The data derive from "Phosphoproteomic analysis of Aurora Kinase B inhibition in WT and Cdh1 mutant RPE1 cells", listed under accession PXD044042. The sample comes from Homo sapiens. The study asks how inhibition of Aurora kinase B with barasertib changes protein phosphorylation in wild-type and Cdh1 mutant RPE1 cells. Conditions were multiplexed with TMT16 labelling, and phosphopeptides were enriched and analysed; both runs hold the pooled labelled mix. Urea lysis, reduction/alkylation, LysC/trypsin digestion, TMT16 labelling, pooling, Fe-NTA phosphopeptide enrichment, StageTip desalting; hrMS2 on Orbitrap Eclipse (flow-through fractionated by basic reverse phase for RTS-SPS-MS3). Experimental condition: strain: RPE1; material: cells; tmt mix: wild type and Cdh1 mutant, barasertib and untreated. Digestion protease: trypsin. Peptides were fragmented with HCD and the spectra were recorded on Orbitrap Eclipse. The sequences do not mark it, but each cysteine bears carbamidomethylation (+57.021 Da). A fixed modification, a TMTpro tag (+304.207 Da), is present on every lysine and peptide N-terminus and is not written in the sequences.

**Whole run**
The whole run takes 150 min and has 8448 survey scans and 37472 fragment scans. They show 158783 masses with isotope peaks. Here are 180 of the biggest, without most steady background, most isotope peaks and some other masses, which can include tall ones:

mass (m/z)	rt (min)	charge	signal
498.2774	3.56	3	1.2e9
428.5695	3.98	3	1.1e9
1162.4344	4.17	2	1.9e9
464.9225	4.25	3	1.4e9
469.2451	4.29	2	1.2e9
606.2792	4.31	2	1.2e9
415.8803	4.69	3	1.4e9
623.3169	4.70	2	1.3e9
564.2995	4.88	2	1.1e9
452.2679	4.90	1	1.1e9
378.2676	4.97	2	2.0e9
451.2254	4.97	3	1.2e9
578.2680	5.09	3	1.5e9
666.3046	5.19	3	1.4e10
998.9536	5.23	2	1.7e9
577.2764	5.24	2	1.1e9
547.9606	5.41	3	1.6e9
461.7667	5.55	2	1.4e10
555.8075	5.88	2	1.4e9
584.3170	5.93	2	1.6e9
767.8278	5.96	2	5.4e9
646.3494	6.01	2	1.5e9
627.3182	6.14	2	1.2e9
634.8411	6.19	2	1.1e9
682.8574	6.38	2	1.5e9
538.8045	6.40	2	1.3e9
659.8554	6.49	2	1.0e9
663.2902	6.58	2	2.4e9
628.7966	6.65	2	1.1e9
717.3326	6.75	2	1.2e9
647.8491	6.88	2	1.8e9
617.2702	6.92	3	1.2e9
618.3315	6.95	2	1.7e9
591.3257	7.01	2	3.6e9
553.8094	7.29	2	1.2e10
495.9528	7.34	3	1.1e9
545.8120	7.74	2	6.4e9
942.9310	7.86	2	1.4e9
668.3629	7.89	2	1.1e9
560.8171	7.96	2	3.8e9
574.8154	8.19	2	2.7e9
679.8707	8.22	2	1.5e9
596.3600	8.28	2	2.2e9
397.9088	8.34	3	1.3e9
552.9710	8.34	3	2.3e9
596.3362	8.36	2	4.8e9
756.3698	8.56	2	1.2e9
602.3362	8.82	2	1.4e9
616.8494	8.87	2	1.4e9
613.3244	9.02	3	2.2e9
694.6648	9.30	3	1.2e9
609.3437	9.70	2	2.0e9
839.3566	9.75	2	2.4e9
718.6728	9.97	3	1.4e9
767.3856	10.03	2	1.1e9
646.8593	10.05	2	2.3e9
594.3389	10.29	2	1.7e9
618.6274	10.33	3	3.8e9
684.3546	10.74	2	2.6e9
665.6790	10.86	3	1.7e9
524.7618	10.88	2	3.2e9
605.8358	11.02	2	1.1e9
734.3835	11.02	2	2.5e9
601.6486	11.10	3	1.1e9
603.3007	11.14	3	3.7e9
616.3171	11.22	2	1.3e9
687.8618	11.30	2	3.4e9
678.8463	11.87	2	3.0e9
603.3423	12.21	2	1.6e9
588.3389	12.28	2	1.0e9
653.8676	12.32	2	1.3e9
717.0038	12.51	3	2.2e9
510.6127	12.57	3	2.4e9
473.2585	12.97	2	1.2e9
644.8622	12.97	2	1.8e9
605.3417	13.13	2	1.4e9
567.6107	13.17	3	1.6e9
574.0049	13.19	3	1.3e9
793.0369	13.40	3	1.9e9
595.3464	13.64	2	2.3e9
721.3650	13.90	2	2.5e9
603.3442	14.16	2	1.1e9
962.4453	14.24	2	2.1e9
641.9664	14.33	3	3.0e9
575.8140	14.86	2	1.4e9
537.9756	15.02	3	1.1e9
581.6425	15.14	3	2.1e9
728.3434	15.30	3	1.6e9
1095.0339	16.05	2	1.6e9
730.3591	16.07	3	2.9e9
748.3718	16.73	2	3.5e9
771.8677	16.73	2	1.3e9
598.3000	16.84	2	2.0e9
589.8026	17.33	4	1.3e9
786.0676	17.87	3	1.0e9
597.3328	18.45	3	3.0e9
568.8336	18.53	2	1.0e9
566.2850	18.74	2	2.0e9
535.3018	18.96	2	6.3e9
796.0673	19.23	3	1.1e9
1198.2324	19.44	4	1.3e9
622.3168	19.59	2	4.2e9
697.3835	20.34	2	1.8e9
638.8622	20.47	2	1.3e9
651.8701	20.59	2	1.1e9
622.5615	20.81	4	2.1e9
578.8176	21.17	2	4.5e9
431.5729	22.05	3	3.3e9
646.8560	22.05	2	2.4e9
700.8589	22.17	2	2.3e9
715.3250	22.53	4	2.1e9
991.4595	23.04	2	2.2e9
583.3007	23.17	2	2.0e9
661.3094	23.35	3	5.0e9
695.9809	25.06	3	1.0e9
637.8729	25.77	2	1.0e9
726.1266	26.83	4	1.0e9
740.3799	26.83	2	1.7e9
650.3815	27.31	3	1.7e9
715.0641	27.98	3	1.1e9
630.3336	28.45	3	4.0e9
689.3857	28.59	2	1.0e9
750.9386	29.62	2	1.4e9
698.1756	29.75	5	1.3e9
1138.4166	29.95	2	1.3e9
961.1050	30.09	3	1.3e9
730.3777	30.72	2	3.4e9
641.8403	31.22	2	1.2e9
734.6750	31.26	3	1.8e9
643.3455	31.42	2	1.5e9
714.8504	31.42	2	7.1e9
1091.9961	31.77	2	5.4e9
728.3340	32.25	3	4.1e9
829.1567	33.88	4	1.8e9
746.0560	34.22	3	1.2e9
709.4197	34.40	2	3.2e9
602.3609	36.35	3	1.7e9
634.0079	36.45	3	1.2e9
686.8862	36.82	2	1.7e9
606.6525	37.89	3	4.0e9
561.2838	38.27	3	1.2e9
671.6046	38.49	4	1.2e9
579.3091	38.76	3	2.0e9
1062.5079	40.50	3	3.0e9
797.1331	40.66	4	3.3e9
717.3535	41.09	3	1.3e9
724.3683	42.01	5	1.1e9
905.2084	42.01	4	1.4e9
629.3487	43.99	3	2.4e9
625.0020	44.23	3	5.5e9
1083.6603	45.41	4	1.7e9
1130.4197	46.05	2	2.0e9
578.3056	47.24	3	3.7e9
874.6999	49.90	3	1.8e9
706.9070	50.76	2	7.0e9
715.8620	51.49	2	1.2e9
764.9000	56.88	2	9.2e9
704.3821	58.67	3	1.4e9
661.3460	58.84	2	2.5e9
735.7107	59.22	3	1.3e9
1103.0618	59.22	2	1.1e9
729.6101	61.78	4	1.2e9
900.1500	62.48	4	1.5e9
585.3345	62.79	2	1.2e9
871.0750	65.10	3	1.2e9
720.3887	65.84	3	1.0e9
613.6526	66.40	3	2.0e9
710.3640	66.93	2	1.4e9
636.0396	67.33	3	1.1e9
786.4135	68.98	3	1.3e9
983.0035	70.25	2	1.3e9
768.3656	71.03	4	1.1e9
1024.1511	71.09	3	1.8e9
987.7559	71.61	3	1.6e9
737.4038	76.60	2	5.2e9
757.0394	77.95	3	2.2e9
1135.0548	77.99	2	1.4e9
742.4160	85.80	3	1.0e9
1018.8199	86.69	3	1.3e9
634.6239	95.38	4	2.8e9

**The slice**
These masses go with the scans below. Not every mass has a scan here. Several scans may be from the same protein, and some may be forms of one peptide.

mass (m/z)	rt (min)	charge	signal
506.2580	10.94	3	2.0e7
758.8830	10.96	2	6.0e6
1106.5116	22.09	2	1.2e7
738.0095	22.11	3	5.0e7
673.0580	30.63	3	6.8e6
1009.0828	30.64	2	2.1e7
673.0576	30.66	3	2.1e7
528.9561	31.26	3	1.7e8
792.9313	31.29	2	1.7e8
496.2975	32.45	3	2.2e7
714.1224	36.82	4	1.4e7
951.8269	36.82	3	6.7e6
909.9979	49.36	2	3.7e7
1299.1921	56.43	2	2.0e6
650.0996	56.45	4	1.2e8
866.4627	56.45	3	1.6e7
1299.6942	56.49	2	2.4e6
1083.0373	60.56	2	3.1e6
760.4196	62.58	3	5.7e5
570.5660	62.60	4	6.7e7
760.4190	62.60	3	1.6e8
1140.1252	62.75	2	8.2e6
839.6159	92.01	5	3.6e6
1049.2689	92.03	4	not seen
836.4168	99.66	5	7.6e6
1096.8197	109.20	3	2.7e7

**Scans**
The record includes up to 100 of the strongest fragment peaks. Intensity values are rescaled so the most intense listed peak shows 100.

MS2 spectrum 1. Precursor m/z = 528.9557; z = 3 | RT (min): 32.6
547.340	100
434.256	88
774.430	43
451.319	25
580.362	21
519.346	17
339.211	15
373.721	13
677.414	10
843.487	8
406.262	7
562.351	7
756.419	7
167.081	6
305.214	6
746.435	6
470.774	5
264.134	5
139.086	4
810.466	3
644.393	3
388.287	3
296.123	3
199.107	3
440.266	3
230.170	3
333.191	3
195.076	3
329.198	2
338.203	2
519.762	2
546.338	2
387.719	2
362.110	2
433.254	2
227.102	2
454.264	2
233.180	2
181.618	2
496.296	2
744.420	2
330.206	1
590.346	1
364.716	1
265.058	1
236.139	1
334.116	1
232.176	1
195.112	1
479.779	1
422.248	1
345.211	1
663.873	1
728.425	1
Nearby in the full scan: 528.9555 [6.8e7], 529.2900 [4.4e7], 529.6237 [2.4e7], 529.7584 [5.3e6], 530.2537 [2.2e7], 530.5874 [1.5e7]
Putative IDs:
  ELPPS(ph)PEK - 0.99
Source protein: Microtubule-associated protein 4 (MAP4, P27816)
Fragment ions:
mz,ion
451.319,y1
580.362,y2
677.414,y3
339.211,y3(2+)
519.762,y6(2+)
434.256,b1
547.340,b2
644.393,b3
562.351,y2-H2O
330.206,y3-H2O(2+)
746.435,y4-H3PO4
373.721,y4-H3PO4(2+)
843.487,y5-H3PO4
422.248,y5-H3PO4(2+)
470.774,y6-H3PO4(2+)
810.466,b5-H3PO4
406.262,a1
519.346,a2
496.296,precursor-H3PO4(3+)
195.112,PP internal
199.107,PE-CO internal
227.102,PE internal
265.058,PS(ph) internal
362.110,PPS(ph) internal
305.214,intact tag

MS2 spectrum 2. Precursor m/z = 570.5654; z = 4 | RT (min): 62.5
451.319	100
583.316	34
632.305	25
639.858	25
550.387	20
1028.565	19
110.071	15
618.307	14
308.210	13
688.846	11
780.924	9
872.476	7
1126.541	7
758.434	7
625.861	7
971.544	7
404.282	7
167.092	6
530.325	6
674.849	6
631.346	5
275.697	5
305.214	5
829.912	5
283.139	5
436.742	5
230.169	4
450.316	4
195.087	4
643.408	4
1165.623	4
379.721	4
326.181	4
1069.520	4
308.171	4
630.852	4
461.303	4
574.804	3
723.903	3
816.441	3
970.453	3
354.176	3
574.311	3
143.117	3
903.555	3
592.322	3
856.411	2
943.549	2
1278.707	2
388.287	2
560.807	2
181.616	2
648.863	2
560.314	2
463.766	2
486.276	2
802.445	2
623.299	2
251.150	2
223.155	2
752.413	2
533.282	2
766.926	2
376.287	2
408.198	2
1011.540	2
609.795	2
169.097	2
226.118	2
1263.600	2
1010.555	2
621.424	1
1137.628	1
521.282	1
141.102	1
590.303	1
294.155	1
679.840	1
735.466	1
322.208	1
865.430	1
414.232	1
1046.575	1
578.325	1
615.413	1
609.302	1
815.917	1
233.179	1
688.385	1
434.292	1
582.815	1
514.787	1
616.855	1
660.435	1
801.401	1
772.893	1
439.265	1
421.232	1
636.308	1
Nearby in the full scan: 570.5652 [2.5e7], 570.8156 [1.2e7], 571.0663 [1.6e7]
Putative IDs:
  VGS(ph)LDNVGHLPAGGAVK - 0.99
Source protein: Microtubule-associated protein 4 (MAP4, P27816)
Fragment ions:
mz,ion
451.319,y1
550.387,y2
275.697,y2(2+)
621.424,y3
735.466,y5
903.555,y7
404.282,b1
461.303,b2
856.411,b5
970.453,b6
1069.520,b7
1126.541,b8
1263.600,b9
632.305,b9(2+)
688.846,b10(2+)
772.893,b12(2+)
801.401,b13(2+)
829.912,b14(2+)
865.430,b15(2+)
434.292,y1-NH3
660.435,y4-H2O
530.325,b3-H3PO4
643.408,b4-H3PO4
758.434,b5-H3PO4
872.476,b6-H3PO4
971.544,b7-H3PO4
1028.565,b8-H3PO4
1165.623,b9-H3PO4
583.316,b9-H3PO4(2+)
623.299,b9-H2O(2+)
1278.707,b10-H3PO4
639.858,b10-H3PO4(2+)
679.840,b10-H2O(2+)
688.385,b11-H3PO4(2+)
723.903,b12-H3PO4(2+)
752.413,b13-H3PO4(2+)
780.924,b14-H3PO4(2+)
816.441,b15-H3PO4(2+)
376.287,a1
141.102,PA-CO internal
167.092,GH-CO internal
169.097,PA internal
195.087,GH internal
223.155,HL-CO internal
226.118,PAG internal
251.150,HL internal
283.139,PAGG internal
294.155,VGH internal
308.171,GHL internal
354.176,PAGGA internal
408.198,NVGH internal
110.071,Imm-H
305.214,intact tag

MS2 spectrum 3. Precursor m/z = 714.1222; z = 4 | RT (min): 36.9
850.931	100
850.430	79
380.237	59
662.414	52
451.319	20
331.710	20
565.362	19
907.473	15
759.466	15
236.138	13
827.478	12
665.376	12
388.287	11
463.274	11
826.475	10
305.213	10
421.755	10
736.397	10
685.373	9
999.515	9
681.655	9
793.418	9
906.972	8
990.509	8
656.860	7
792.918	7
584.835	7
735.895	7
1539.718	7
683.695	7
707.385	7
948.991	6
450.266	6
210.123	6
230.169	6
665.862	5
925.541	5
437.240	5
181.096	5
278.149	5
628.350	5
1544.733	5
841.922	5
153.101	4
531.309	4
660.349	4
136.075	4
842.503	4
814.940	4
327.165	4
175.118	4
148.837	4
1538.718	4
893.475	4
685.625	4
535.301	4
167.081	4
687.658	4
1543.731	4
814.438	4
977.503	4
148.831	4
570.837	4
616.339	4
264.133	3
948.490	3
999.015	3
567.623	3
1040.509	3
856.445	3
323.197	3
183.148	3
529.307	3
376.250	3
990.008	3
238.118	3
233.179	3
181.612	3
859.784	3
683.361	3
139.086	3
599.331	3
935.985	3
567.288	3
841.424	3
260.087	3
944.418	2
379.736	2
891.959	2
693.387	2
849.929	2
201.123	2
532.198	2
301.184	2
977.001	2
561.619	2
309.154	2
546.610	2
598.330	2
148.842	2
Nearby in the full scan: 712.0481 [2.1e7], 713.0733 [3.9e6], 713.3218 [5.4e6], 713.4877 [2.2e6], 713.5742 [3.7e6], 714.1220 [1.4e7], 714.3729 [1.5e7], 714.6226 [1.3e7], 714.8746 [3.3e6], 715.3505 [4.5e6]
Putative IDs:
  PEEGRPVVSGTGNDITT(ph)PPNK - 0.95
Source protein: Microtubule-associated protein 4 (MAP4, P27816)
Fragment ions:
mz,ion
451.319,y1
565.362,y2
662.414,y3
331.710,y3(2+)
759.466,y4
380.237,y4(2+)
531.309,b2
660.349,b3
437.240,b5(2+)
535.301,b7(2+)
584.835,b8(2+)
628.350,b9(2+)
656.860,b10(2+)
707.385,b11(2+)
735.895,b12(2+)
792.918,b13(2+)
850.430,b14(2+)
906.972,b15(2+)
323.197,y3-NH3(2+)
842.503,y5-H3PO4
421.755,y5-H3PO4(2+)
856.445,b5-NH3
841.424,b14-H2O(2+)
841.922,b14-NH3(2+)
948.490,b16-H2O(2+)
948.991,b16-NH3(2+)
999.015,b17-H3PO4(2+)
309.154,PPN internal
305.213,intact tag
736.397,b12(2+) M+1
793.418,b13(2+) M+1
850.931,b14(2+) M+1
907.473,b15(2+) M+1

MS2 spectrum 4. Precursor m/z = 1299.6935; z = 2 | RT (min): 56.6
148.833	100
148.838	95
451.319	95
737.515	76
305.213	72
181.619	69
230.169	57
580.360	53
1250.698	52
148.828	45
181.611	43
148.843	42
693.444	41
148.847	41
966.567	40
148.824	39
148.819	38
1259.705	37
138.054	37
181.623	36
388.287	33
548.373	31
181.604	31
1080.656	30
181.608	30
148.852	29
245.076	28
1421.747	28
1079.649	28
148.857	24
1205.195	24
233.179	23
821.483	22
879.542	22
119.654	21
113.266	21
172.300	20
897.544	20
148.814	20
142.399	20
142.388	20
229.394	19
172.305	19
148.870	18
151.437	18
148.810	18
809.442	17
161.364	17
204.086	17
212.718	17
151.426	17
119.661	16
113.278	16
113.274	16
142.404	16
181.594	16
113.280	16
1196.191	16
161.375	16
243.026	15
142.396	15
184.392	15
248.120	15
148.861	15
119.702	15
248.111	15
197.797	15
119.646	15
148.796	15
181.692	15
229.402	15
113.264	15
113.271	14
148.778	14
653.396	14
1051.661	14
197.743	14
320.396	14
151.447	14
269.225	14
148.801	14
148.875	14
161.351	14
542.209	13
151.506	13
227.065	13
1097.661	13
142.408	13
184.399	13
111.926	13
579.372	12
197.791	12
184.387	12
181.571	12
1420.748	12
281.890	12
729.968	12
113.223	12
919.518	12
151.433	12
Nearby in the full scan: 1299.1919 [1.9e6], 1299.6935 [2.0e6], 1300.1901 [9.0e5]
Putative IDs:
  KCS(ph)LPAEEDSVLEK isolated at M+1 - 0.90
Source protein: Microtubule-associated protein 4 (MAP4, P27816)
Fragment ions:
mz,ion
451.319,y1
580.360,y2
693.444,y3
879.542,y5
1420.748,y10
737.515,b1
897.544,b2
966.567,b3-H3PO4
1079.649,b4-H3PO4
305.213,intact tag
1080.656,b4-H3PO4 M+1
1421.747,y10 M+1

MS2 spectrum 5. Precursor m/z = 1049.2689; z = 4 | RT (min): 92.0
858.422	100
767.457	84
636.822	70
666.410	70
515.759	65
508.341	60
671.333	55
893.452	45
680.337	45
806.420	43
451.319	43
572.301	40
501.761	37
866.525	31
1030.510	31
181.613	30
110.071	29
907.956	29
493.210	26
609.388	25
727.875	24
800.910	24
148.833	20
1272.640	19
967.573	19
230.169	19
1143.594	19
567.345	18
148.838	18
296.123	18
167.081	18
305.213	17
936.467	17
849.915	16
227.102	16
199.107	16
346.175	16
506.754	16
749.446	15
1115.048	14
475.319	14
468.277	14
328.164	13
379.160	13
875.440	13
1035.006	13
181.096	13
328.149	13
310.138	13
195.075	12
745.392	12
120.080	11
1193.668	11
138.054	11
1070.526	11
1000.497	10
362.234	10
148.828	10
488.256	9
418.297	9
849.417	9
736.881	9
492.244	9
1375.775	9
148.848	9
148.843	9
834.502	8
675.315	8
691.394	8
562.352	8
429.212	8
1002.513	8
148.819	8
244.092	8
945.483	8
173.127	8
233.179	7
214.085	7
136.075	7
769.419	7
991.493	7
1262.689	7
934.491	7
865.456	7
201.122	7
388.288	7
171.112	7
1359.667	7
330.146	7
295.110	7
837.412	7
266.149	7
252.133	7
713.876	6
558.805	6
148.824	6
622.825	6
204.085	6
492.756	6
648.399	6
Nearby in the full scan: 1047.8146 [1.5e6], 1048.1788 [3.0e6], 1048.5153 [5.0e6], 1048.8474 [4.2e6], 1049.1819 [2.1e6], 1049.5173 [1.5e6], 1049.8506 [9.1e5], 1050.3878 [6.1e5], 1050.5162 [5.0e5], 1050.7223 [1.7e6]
Putative IDs:
  GISEDSHLESLQDVGQSAAPTFM(ox)IS(ph)PETVTGTGK - 0.90
Source protein: Microtubule-associated protein 4 (MAP4, P27816)
Fragment ions:
mz,ion
451.319,y1
508.341,y2
609.388,y3
666.410,y4
767.457,y5
866.525,y6
967.573,y7
1193.668,y9
362.234,b1
475.319,b2
562.352,b3
691.394,b4
806.420,b5
893.452,b6
1030.510,b7
515.759,b7(2+)
1143.594,b8
572.301,b8(2+)
1272.640,b9
636.822,b9(2+)
1359.667,b10
680.337,b10(2+)
736.881,b11(2+)
800.910,b12(2+)
858.422,b13(2+)
907.956,b14(2+)
936.467,b15(2+)
1000.497,b16(2+)
1115.048,b19(2+)
648.399,y4-H2O
749.446,y5-H2O
1262.689,y10-H3PO4
1375.775,y11-H3PO4
934.491,y15-H3PO4(2+)
875.440,b6-H2O
506.754,b7-H2O(2+)
671.333,b10-H2O(2+)
727.875,b11-H2O(2+)
849.417,b13-H2O(2+)
849.915,b13-NH3(2+)
991.493,b16-H2O(2+)
1035.006,b17-H2O(2+)
1070.526,b18-H2O(2+)
865.456,a6
1002.513,a7
171.112,PT-CO internal
173.127,IS-CO internal
181.096,PT-H2O internal
199.107,PT internal
201.122,IS internal
227.102,PE internal
244.092,QD internal
295.110,FM(ox) internal
310.138,PET-H2O internal
328.149,PET internal
328.164,PTF-H2O internal
346.175,PTF internal
493.210,PTFM(ox) internal
110.071,Imm-H
120.080,Imm-F
305.213,intact tag

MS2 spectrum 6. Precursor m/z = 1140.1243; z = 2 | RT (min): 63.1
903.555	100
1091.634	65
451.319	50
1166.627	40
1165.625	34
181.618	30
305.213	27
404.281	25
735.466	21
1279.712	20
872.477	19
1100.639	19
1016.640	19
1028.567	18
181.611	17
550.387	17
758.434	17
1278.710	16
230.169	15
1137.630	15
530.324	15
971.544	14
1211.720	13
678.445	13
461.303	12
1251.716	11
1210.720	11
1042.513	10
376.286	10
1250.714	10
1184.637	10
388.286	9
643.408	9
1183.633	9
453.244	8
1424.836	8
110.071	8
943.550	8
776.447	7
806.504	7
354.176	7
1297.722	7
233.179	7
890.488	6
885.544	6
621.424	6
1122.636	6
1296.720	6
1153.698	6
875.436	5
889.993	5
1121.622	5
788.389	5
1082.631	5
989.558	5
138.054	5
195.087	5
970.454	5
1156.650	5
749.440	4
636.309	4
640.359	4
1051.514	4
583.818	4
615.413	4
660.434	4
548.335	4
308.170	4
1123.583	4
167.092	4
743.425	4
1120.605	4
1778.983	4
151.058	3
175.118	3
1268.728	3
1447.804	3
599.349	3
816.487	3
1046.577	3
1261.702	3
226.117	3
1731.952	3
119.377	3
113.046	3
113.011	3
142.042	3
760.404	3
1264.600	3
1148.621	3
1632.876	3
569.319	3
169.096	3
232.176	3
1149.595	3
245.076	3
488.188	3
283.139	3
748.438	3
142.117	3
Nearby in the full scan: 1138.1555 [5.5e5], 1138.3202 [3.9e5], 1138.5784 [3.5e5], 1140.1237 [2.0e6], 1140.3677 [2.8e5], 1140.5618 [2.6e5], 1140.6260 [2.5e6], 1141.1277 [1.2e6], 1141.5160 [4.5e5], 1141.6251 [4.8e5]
Same neutral mass as scan 2, at another charge. The peaks in common include that scan's b1, b2, b6, y1, y2, y3, y5 and y7.
Putative IDs:
  VGS(ph)LDNVGHLPAGGAVK - 0.99
Source protein: Microtubule-associated protein 4 (MAP4, P27816)
Fragment ions:
mz,ion
451.319,y1
550.387,y2
621.424,y3
678.445,y4
735.466,y5
806.504,y6
903.555,y7
1016.640,y8
1153.698,y9
1210.720,y10
404.281,b1
461.303,b2
970.454,b6
660.434,y4-H2O
530.324,b3-H3PO4
643.408,b4-H3PO4
758.434,b5-H3PO4
872.477,b6-H3PO4
971.544,b7-H3PO4
1051.514,b7-H2O
1028.567,b8-H3PO4
1165.625,b9-H3PO4
1278.710,b10-H3PO4
376.286,a1
167.092,GH-CO internal
169.096,PA internal
195.087,GH internal
226.117,PAG internal
283.139,PAGG internal
308.170,GHL internal
354.176,PAGGA internal
453.244,PAGGAV internal
110.071,Imm-H
305.213,intact tag
1166.627,b9-H3PO4 M+1
1211.720,y10 M+1
1279.712,b10-H3PO4 M+1

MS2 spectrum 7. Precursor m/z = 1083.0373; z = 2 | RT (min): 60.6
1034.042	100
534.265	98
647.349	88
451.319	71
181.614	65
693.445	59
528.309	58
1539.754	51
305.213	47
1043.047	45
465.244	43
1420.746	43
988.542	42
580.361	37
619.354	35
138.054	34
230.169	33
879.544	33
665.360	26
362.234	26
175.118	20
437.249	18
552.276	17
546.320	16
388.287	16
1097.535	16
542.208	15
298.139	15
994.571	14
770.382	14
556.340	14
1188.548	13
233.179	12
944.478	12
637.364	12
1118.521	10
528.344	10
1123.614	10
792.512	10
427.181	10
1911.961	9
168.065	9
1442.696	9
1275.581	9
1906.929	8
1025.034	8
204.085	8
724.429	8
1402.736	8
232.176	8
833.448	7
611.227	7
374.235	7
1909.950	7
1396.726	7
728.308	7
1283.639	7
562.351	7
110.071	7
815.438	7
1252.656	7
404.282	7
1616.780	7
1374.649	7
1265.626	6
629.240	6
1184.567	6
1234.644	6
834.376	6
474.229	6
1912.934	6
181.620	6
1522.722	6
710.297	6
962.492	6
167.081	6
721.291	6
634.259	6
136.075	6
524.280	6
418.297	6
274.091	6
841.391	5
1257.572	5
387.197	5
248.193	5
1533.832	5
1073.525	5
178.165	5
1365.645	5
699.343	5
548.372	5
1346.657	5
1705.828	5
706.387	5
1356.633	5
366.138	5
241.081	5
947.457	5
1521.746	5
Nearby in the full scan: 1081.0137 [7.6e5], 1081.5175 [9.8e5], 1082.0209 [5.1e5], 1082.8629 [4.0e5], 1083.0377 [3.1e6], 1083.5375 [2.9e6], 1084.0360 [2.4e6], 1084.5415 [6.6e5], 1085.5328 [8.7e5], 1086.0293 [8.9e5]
Putative IDs:
  CS(ph)LPAEEDSVLEK - 0.99
Source protein: Microtubule-associated protein 4 (MAP4, P27816)
Fragment ions:
mz,ion
451.319,y1
580.361,y2
693.445,y3
792.512,y4
879.544,y5
994.571,y6
1123.614,y7
1252.656,y8
1420.746,y10
1533.832,y11
465.244,b1
562.351,y2-H2O
1234.644,y8-H2O
1402.736,y10-H2O
534.265,b2-H3PO4
647.349,b3-H3PO4
815.438,b5-H3PO4
944.478,b6-H3PO4
1073.525,b7-H3PO4
1188.548,b8-H3PO4
1275.581,b9-H3PO4
1374.649,b10-H3PO4
1616.780,b12-H3PO4
437.249,a1
1034.042,precursor-H3PO4(2+)
298.139,PAE internal
427.181,PAEE internal
542.208,PAEED internal
629.240,PAEEDS internal
305.213,intact tag

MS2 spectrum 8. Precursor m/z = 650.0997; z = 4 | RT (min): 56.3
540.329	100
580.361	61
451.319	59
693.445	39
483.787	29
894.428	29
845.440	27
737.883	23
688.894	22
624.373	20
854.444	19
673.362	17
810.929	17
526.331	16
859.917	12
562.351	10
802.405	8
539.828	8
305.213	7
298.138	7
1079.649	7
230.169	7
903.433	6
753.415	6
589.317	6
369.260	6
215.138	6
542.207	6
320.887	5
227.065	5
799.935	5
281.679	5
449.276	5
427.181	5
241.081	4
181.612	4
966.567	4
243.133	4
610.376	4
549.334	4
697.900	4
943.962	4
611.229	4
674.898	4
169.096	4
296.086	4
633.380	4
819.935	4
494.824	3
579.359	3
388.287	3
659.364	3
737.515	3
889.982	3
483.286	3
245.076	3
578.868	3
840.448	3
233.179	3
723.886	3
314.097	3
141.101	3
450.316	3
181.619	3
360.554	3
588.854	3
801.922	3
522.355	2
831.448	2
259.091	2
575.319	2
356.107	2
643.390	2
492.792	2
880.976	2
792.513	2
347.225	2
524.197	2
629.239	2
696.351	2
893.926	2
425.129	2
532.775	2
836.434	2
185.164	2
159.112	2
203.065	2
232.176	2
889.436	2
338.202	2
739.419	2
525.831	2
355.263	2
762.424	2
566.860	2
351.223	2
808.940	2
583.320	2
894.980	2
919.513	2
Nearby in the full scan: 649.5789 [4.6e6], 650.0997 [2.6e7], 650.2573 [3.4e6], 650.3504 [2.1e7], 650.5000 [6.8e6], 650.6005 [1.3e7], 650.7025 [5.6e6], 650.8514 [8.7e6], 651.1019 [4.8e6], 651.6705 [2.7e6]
Relative to scan 7, this peptide measures about 432.31 Da heavier. The peaks in common include scan 7's y1, y2, y3 and y4.
Putative IDs:
  KCS(ph)LPAEEDSVLEK - 0.99
Source protein: Microtubule-associated protein 4 (MAP4, P27816)
Fragment ions:
mz,ion
451.319,y1
580.361,y2
693.445,y3
347.225,y3(2+)
792.513,y4
737.515,b1
369.260,b1(2+)
449.276,b2(2+)
532.775,b3(2+)
589.317,b4(2+)
673.362,b6(2+)
737.883,b7(2+)
802.405,b8(2+)
859.917,b9(2+)
903.433,b10(2+)
562.351,y2-H2O
281.679,y2-H2O(2+)
801.922,y12-H3PO4(2+)
966.567,b3-H3PO4
483.787,b3-H3PO4(2+)
1079.649,b4-H3PO4
540.329,b4-H3PO4(2+)
588.854,b5-H3PO4(2+)
624.373,b6-H3PO4(2+)
688.894,b7-H3PO4(2+)
753.415,b8-H3PO4(2+)
810.929,b9-H3PO4(2+)
854.444,b10-H3PO4(2+)
894.428,b10-H2O(2+)
943.962,b11-H2O(2+)
141.101,PA-CO internal
169.096,PA internal
203.065,DS internal
215.138,LE-CO internal
227.065,ED-H2O internal
241.081,EE-H2O internal
243.133,LE internal
245.076,ED internal
259.091,EE internal
298.138,PAE internal
427.181,PAEE internal
542.207,PAEED internal
629.239,PAEEDS internal
305.213,intact tag

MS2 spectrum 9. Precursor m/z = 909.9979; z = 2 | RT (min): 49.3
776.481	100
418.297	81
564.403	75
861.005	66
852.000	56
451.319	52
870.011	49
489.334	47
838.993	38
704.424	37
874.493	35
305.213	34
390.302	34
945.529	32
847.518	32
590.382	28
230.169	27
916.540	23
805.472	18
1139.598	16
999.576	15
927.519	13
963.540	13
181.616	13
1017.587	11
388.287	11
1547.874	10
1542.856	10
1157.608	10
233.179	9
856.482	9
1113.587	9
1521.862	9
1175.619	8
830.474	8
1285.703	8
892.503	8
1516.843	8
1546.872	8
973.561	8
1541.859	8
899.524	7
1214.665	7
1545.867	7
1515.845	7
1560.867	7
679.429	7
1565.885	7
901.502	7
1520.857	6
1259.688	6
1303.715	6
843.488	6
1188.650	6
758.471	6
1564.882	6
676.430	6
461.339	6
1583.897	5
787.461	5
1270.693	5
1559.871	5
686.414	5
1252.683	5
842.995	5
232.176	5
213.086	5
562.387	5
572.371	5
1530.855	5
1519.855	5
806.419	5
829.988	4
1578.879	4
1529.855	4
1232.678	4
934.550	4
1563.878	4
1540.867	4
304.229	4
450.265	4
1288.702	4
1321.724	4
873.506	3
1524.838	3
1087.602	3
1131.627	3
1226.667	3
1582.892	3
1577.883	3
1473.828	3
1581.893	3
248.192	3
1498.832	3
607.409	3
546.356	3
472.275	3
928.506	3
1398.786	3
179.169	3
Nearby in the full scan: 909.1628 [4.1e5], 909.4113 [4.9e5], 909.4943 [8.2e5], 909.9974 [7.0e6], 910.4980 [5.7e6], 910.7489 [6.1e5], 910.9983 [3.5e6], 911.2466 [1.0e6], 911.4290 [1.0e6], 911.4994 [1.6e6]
Putative IDs:
  LATNTS(ph)APDLK - 0.98
Source protein: Microtubule-associated protein 4 (MAP4, P27816)
Fragment ions:
mz,ion
451.319,y1
564.403,y2
679.429,y3
776.481,y4
847.518,y5
418.297,b1
489.334,b2
590.382,b3
704.424,b4
805.472,b5
758.471,y4-H2O
916.540,y6-H3PO4
1017.587,y7-H3PO4
1131.627,y8-H3PO4
1232.678,y9-H3PO4
1303.715,y10-H3PO4
572.371,b3-H2O
686.414,b4-H2O
787.461,b5-H2O
874.493,b6-H3PO4
945.529,b7-H3PO4
1157.608,b9-H3PO4
1270.693,b10-H3PO4
390.302,a1
461.339,a2
562.387,a3
676.430,a4
861.005,precursor-H3PO4(2+)
213.086,PD internal
305.213,intact tag

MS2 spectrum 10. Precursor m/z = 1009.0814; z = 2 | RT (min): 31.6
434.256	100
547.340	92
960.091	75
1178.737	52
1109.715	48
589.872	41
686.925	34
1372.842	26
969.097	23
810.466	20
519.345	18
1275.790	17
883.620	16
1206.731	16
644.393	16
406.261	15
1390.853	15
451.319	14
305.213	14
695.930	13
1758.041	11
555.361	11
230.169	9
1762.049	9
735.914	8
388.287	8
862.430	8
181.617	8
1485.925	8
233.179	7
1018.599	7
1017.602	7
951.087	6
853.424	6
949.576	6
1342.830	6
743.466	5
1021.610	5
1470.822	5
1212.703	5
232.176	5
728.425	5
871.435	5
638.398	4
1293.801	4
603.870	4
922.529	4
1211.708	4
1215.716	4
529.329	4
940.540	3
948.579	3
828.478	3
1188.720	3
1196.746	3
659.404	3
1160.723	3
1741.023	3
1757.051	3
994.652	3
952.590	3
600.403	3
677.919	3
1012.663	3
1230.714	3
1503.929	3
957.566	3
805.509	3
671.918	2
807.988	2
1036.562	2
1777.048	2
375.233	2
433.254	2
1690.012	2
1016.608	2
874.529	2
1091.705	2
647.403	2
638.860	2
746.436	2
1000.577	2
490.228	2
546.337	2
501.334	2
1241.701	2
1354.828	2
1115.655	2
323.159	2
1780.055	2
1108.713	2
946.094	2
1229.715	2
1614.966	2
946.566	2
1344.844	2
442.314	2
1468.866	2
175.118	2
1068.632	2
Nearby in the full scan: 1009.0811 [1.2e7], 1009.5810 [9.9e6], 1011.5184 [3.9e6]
Relative to scan 1, this peptide measures about 432.30 Da heavier. The peaks in common include that scan's b1, b2, b3 and y1. Shifted by that mass, divided by the ion's charge: scan 1's y2 to 1012.663 (y3 here), y3 to 1109.715 (y4 here), y3(2+) to 555.361 (y4(2+) here), y6(2+) to 735.914 (y7(2+) here).
Putative IDs:
  ELPPS(ph)PEKK - 0.99
Source protein: Microtubule-associated protein 4 (MAP4, P27816)
Fragment ions:
mz,ion
451.319,y1
883.620,y2
1012.663,y3
1109.715,y4
555.361,y4(2+)
638.860,y5(2+)
1470.822,y7
735.914,y7(2+)
434.256,b1
547.340,b2
644.393,b3
994.652,y3-H2O
1091.705,y4-H2O
1178.737,y5-H3PO4
589.872,y5-H3PO4(2+)
1275.790,y6-H3PO4
638.398,y6-H3PO4(2+)
1372.842,y7-H3PO4
686.925,y7-H3PO4(2+)
1485.925,y8-H3PO4
743.466,y8-H3PO4(2+)
529.329,b2-H2O
810.466,b5-H3PO4
1036.562,b7-H3PO4
1468.866,b8-H3PO4
406.261,a1
519.345,a2
960.091,precursor-H3PO4(2+)
659.404,PEK internal
305.213,intact tag

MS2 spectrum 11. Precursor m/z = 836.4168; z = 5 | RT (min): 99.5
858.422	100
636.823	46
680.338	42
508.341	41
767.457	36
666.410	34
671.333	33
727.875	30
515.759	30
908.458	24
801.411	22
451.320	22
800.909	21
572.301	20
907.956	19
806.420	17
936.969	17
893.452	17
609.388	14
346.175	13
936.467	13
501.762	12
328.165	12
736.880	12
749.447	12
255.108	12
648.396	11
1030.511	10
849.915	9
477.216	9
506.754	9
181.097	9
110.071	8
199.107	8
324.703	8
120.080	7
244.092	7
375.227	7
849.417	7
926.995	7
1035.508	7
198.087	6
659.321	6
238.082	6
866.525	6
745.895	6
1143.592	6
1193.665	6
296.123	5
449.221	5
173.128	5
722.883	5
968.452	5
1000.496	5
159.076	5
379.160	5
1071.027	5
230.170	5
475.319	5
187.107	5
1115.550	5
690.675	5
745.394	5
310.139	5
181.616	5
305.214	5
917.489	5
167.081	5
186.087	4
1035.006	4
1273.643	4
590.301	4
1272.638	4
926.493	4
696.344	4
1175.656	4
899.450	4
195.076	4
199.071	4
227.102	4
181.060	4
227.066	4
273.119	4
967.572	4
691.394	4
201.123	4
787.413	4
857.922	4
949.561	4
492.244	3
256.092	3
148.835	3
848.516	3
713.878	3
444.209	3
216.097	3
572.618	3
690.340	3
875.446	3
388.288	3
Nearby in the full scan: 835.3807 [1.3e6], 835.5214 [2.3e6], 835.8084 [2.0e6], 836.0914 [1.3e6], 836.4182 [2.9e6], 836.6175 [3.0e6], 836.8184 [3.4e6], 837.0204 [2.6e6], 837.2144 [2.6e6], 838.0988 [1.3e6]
Compared with scan 5, the neutral mass is about 16.00 Da lighter. Shared peaks include that scan's y1, y2, y3, y4, y5, y6, y7 and y9.
Putative IDs:
  GISEDSHLESLQDVGQSAAPTFMIS(ph)PETVTGTGK - 0.75
  GISEDSHLESLQDVGQS(ph)AAPTFMISPETVTGTGK - 0.15
  GISEDSHLESLQDVGQSAAPT(ph)FMISPETVTGTGK - 0.05
The fragments leave the site open.
Source protein: Microtubule-associated protein 4 (MAP4, P27816)
Fragment ions, assuming the first:
mz,ion
451.320,y1
508.341,y2
609.388,y3
666.410,y4
767.457,y5
866.525,y6
967.572,y7
1193.665,y9
475.319,b2
691.394,b4
806.420,b5
893.452,b6
1030.511,b7
515.759,b7(2+)
1143.592,b8
572.301,b8(2+)
1272.638,b9
636.823,b9(2+)
680.338,b10(2+)
736.880,b11(2+)
800.909,b12(2+)
858.422,b13(2+)
907.956,b14(2+)
936.467,b15(2+)
1000.496,b16(2+)
648.396,y4-H2O
324.703,y4-H2O(2+)
749.447,y5-H2O
375.227,y5-H2O(2+)
848.516,y6-H2O
949.561,y7-H2O
1175.656,y9-H2O
926.493,y15-H3PO4(2+)
875.446,b6-H2O
506.754,b7-H2O(2+)
671.333,b10-H2O(2+)
727.875,b11-H2O(2+)
849.417,b13-H2O(2+)
849.915,b13-NH3(2+)
899.450,b14-NH3(2+)
1035.006,b17-H2O(2+)
1035.508,b17-NH3(2+)
1071.027,b18-NH3(2+)
159.076,SA internal
173.128,IS-CO internal
181.097,PT-H2O internal
186.087,GQ internal
198.087,QS-H2O internal
199.107,PT internal
201.123,IS internal
216.097,QS internal
227.102,PE internal
244.092,QD internal
255.108,GQS-H2O internal
273.119,GQS internal
328.165,PTF-H2O internal
346.175,PTF internal
444.209,SLQD internal
477.216,PTFM internal
590.301,PTFMI internal
110.071,Imm-H
120.080,Imm-F
305.214,intact tag
801.411,b12(2+) M+1
908.458,b14(2+) M+1
926.995,y15-H3PO4(2+) M+1
936.969,b15(2+) M+1
1273.643,b9 M+1

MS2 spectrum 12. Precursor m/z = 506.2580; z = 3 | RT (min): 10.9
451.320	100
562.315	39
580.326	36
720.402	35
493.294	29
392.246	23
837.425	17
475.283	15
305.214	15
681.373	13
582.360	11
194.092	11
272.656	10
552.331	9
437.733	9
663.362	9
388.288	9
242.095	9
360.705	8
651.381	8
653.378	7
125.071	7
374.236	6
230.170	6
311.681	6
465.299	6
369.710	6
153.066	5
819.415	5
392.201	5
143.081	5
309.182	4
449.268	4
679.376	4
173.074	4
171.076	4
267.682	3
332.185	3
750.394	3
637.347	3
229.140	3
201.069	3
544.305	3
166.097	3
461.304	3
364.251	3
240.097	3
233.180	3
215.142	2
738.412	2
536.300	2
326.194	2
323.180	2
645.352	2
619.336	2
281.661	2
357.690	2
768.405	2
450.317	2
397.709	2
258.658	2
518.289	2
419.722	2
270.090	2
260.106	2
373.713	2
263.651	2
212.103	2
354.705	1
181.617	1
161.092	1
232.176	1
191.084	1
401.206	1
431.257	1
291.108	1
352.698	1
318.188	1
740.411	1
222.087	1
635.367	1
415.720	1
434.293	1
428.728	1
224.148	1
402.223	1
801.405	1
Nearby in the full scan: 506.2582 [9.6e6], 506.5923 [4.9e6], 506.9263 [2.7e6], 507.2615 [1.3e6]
Putative IDs:
  STSTSS(ph)MK - 0.99
Source protein: Microtubule-associated protein 4 (MAP4, P27816)
Fragment ions:
mz,ion
451.320,y1
582.360,y2
392.246,b1
493.294,b2
580.326,b3
681.373,b4
768.405,b5
434.293,y1-NH3
651.381,y3-H3PO4
326.194,y3-H3PO4(2+)
738.412,y4-H3PO4
369.710,y4-H3PO4(2+)
475.283,b2-H2O
562.315,b3-H2O
663.362,b4-H2O
750.394,b5-H2O
837.425,b6-H3PO4
364.251,a1
465.299,a2
552.331,a3
653.378,a4
740.411,a5
305.214,intact tag

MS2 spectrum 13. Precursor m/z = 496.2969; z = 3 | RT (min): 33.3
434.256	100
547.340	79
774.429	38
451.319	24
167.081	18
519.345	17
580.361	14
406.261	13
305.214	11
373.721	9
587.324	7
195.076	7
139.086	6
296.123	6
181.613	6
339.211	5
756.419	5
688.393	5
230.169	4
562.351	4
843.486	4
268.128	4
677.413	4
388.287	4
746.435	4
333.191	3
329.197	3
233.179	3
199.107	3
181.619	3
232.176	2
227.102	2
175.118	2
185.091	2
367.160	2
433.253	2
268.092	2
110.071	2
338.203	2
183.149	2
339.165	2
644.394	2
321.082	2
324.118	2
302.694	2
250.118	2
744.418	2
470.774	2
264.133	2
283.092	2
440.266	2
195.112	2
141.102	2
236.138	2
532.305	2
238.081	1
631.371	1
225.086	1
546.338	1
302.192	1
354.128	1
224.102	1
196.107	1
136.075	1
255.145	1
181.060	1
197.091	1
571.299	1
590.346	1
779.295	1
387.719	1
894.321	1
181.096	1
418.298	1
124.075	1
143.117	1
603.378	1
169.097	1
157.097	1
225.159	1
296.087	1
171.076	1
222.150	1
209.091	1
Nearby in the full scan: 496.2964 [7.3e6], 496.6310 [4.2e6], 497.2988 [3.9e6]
Relative to scan 1, this peptide measures about 97.98 Da lighter. The peaks in common include scan 1's b1, b2, b3, y1, y2, y3 and y3(2+). Moved by the same mass, divided by the ion's charge: scan 1's y6(2+) to 470.774.
Putative IDs:
  ELPPS(-h2o)PEK - 0.90
Source protein: Microtubule-associated protein 4 (MAP4, P27816)
Fragment ions:
mz,ion
451.319,y1
580.361,y2
677.413,y3
339.211,y3(2+)
746.435,y4
373.721,y4(2+)
843.486,y5
470.774,y6(2+)
434.256,b1
547.340,b2
644.394,b3
562.351,y2-H2O
406.261,a1
519.345,a2
139.086,PS(-h2o)-CO internal
167.081,PS(-h2o) internal
195.112,PP internal
199.107,PE-CO internal
209.091,PE-H2O internal
227.102,PE internal
264.133,PPS(-h2o) internal
296.123,S(-h2o)PE internal
305.214,intact tag

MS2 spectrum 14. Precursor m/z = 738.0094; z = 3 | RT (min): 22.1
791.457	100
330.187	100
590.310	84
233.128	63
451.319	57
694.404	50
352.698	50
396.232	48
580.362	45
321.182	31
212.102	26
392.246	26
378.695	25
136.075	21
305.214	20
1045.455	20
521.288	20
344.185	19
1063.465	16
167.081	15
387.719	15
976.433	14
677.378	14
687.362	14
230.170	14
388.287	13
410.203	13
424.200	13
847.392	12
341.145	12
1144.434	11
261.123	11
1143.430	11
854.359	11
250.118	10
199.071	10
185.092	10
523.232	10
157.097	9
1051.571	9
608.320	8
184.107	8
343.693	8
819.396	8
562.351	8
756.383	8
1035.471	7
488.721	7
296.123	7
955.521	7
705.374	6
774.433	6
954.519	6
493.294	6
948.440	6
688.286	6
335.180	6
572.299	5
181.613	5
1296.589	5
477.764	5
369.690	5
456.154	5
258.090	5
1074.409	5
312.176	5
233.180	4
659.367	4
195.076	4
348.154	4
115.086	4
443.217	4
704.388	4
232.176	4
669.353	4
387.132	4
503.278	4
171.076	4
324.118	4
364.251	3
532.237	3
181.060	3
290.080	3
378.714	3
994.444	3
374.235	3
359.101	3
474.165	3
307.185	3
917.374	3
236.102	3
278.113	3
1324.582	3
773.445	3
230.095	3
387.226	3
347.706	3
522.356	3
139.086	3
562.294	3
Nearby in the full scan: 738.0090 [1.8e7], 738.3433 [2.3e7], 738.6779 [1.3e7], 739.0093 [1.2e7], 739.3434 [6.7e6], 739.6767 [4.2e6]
Putative IDs:
  SES(ph)PCESPYPNEK - 0.99
Source protein: THO complex subunit 2 (THOC2, Q8NI27)
Fragment ions:
mz,ion
451.319,y1
580.362,y2
694.404,y3
347.706,y3(2+)
791.457,y4
396.232,y4(2+)
954.519,y5
477.764,y5(2+)
1051.571,y6
392.246,b1
521.288,b2
688.286,b3
1074.409,b6
562.351,y2-H2O
677.378,y3-NH3
773.445,y4-H2O
774.433,y4-NH3
387.226,y4-H2O(2+)
387.719,y4-NH3(2+)
503.278,b2-H2O
590.310,b3-H3PO4
687.362,b4-H3PO4
847.392,b5-H3PO4
976.433,b6-H3PO4
1063.465,b7-H3PO4
1143.430,b7-H2O
364.251,a1
493.294,a2
157.097,SP-CO internal
167.081,SP-H2O internal
184.107,PN-CO internal
185.092,SP internal
212.102,PN internal
230.095,PC-CO internal
233.128,PY-CO internal
258.090,PC internal
261.123,PY internal
290.080,CE internal
341.145,PNE internal
348.154,SPY internal
387.132,PCE internal
474.165,PCES internal
136.075,Imm-Y
305.214,intact tag
955.521,y5 M+1
1144.434,b7-H2O M+1

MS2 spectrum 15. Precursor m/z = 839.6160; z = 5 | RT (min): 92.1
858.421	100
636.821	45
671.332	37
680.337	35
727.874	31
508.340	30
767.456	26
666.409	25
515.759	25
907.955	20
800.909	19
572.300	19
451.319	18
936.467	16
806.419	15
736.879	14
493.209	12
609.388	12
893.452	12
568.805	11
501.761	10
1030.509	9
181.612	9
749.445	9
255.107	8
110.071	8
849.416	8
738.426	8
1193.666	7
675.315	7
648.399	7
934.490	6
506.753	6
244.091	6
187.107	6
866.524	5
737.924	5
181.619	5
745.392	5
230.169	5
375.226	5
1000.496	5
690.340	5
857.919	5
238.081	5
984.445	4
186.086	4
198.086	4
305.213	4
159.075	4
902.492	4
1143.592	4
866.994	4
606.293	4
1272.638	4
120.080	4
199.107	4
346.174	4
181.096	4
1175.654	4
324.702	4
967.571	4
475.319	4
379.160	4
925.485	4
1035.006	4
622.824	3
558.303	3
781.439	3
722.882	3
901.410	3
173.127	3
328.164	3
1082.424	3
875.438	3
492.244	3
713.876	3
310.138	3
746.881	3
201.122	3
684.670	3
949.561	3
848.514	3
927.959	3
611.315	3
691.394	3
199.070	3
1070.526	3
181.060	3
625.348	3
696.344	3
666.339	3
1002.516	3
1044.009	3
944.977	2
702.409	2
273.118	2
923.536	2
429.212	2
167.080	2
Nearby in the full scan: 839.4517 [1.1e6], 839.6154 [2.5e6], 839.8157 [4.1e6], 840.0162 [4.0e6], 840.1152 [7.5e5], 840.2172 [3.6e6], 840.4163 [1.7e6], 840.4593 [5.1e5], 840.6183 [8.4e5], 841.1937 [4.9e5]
The same neutral mass as scan 5, at another charge and at about the same time. The peaks in common include scan 5's y1, y2, y3, y4, y5, y6, y7 and y9.
Putative IDs:
  GISEDSHLESLQDVGQSAAPTFM(ox)IS(ph)PETVTGTGK - 0.80
  GISEDSHLESLQDVGQS(ph)AAPTFM(ox)ISPETVTGTGK - 0.10
  GISEDSHLESLQDVGQSAAPT(ph)FM(ox)ISPETVTGTGK - 0.05
The fragments leave the site open.
Source protein: Microtubule-associated protein 4 (MAP4, P27816)
Fragment ions, assuming the first:
mz,ion
451.319,y1
508.340,y2
609.388,y3
666.409,y4
767.456,y5
866.524,y6
967.571,y7
1193.666,y9
475.319,b2
691.394,b4
806.419,b5
893.452,b6
1030.509,b7
515.759,b7(2+)
1143.592,b8
572.300,b8(2+)
1272.638,b9
636.821,b9(2+)
680.337,b10(2+)
736.879,b11(2+)
800.909,b12(2+)
858.421,b13(2+)
907.955,b14(2+)
936.467,b15(2+)
1000.496,b16(2+)
1044.009,b17(2+)
648.399,y4-H2O
324.702,y4-H2O(2+)
749.445,y5-H2O
375.226,y5-H2O(2+)
848.514,y6-H2O
949.561,y7-H2O
1175.654,y9-H2O
934.490,y15-H3PO4(2+)
875.438,b6-H2O
506.753,b7-H2O(2+)
671.332,b10-H2O(2+)
727.874,b11-H2O(2+)
849.416,b13-H2O(2+)
927.959,b15-NH3(2+)
1035.006,b17-H2O(2+)
1070.526,b18-H2O(2+)
1002.516,a7
159.075,SA internal
173.127,IS-CO internal
181.096,PT-H2O internal
186.086,GQ internal
199.107,PT internal
201.122,IS internal
244.091,QD internal
255.107,GQS-H2O internal
273.118,GQS internal
328.164,PTF-H2O internal
346.174,PTF internal
493.209,PTFM(ox) internal
606.293,PTFM(ox)I internal
110.071,Imm-H
120.080,Imm-F
305.213,intact tag

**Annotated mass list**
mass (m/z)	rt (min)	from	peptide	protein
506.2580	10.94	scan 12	STSTSS(ph)MK	MAP4
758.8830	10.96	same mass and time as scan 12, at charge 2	STSTSS(ph)MK	MAP4
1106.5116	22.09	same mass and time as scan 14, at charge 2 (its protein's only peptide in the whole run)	SES(ph)PCESPYPNEK	THOC2 (rests on one peptide)
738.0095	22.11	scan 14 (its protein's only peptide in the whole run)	SES(ph)PCESPYPNEK	THOC2 (rests on one peptide)
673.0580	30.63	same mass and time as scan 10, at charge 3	ELPPS(ph)PEKK	MAP4
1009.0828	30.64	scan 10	ELPPS(ph)PEKK	MAP4
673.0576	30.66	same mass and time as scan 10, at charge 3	ELPPS(ph)PEKK	MAP4
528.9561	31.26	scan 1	ELPPS(ph)PEK	MAP4
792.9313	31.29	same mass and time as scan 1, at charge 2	ELPPS(ph)PEK	MAP4
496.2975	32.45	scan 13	ELPPS(-h2o)PEK	MAP4
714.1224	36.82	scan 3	PEEGRPVVSGTGNDITT(ph)PPNK	MAP4
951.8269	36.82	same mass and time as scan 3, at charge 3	PEEGRPVVSGTGNDITT(ph)PPNK	MAP4
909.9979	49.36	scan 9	LATNTS(ph)APDLK	MAP4
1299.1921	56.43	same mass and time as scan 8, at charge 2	KCS(ph)LPAEEDSVLEK	MAP4
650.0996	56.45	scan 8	KCS(ph)LPAEEDSVLEK	MAP4
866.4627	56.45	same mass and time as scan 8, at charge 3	KCS(ph)LPAEEDSVLEK	MAP4
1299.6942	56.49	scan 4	KCS(ph)LPAEEDSVLEK isolated at M+1	MAP4
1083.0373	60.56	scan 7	CS(ph)LPAEEDSVLEK	MAP4
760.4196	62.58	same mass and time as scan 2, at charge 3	VGS(ph)LDNVGHLPAGGAVK	MAP4
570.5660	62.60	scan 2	VGS(ph)LDNVGHLPAGGAVK	MAP4
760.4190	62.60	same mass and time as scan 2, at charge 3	VGS(ph)LDNVGHLPAGGAVK	MAP4
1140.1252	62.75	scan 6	VGS(ph)LDNVGHLPAGGAVK	MAP4
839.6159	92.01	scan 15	GISEDSHLESLQDVGQSAAPTFM(ox)IS(ph)PETVTGTGK (site uncertain)	MAP4
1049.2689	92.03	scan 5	GISEDSHLESLQDVGQSAAPTFM(ox)IS(ph)PETVTGTGK	MAP4
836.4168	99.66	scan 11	GISEDSHLESLQDVGQSAAPTFMIS(ph)PETVTGTGK (site uncertain)	MAP4
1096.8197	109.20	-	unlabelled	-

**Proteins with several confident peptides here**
- Scans 1, 2, 3, 4, 5, 6, 7, 8, 9, 10, 11, 12, 13 and 15: 9 peptides of Microtubule-associated protein 4 (MAP4, P27816). These scans cover residues 600-647, 671-700, 863-870, 923-933 and 1071-1087 of its 1152 residues.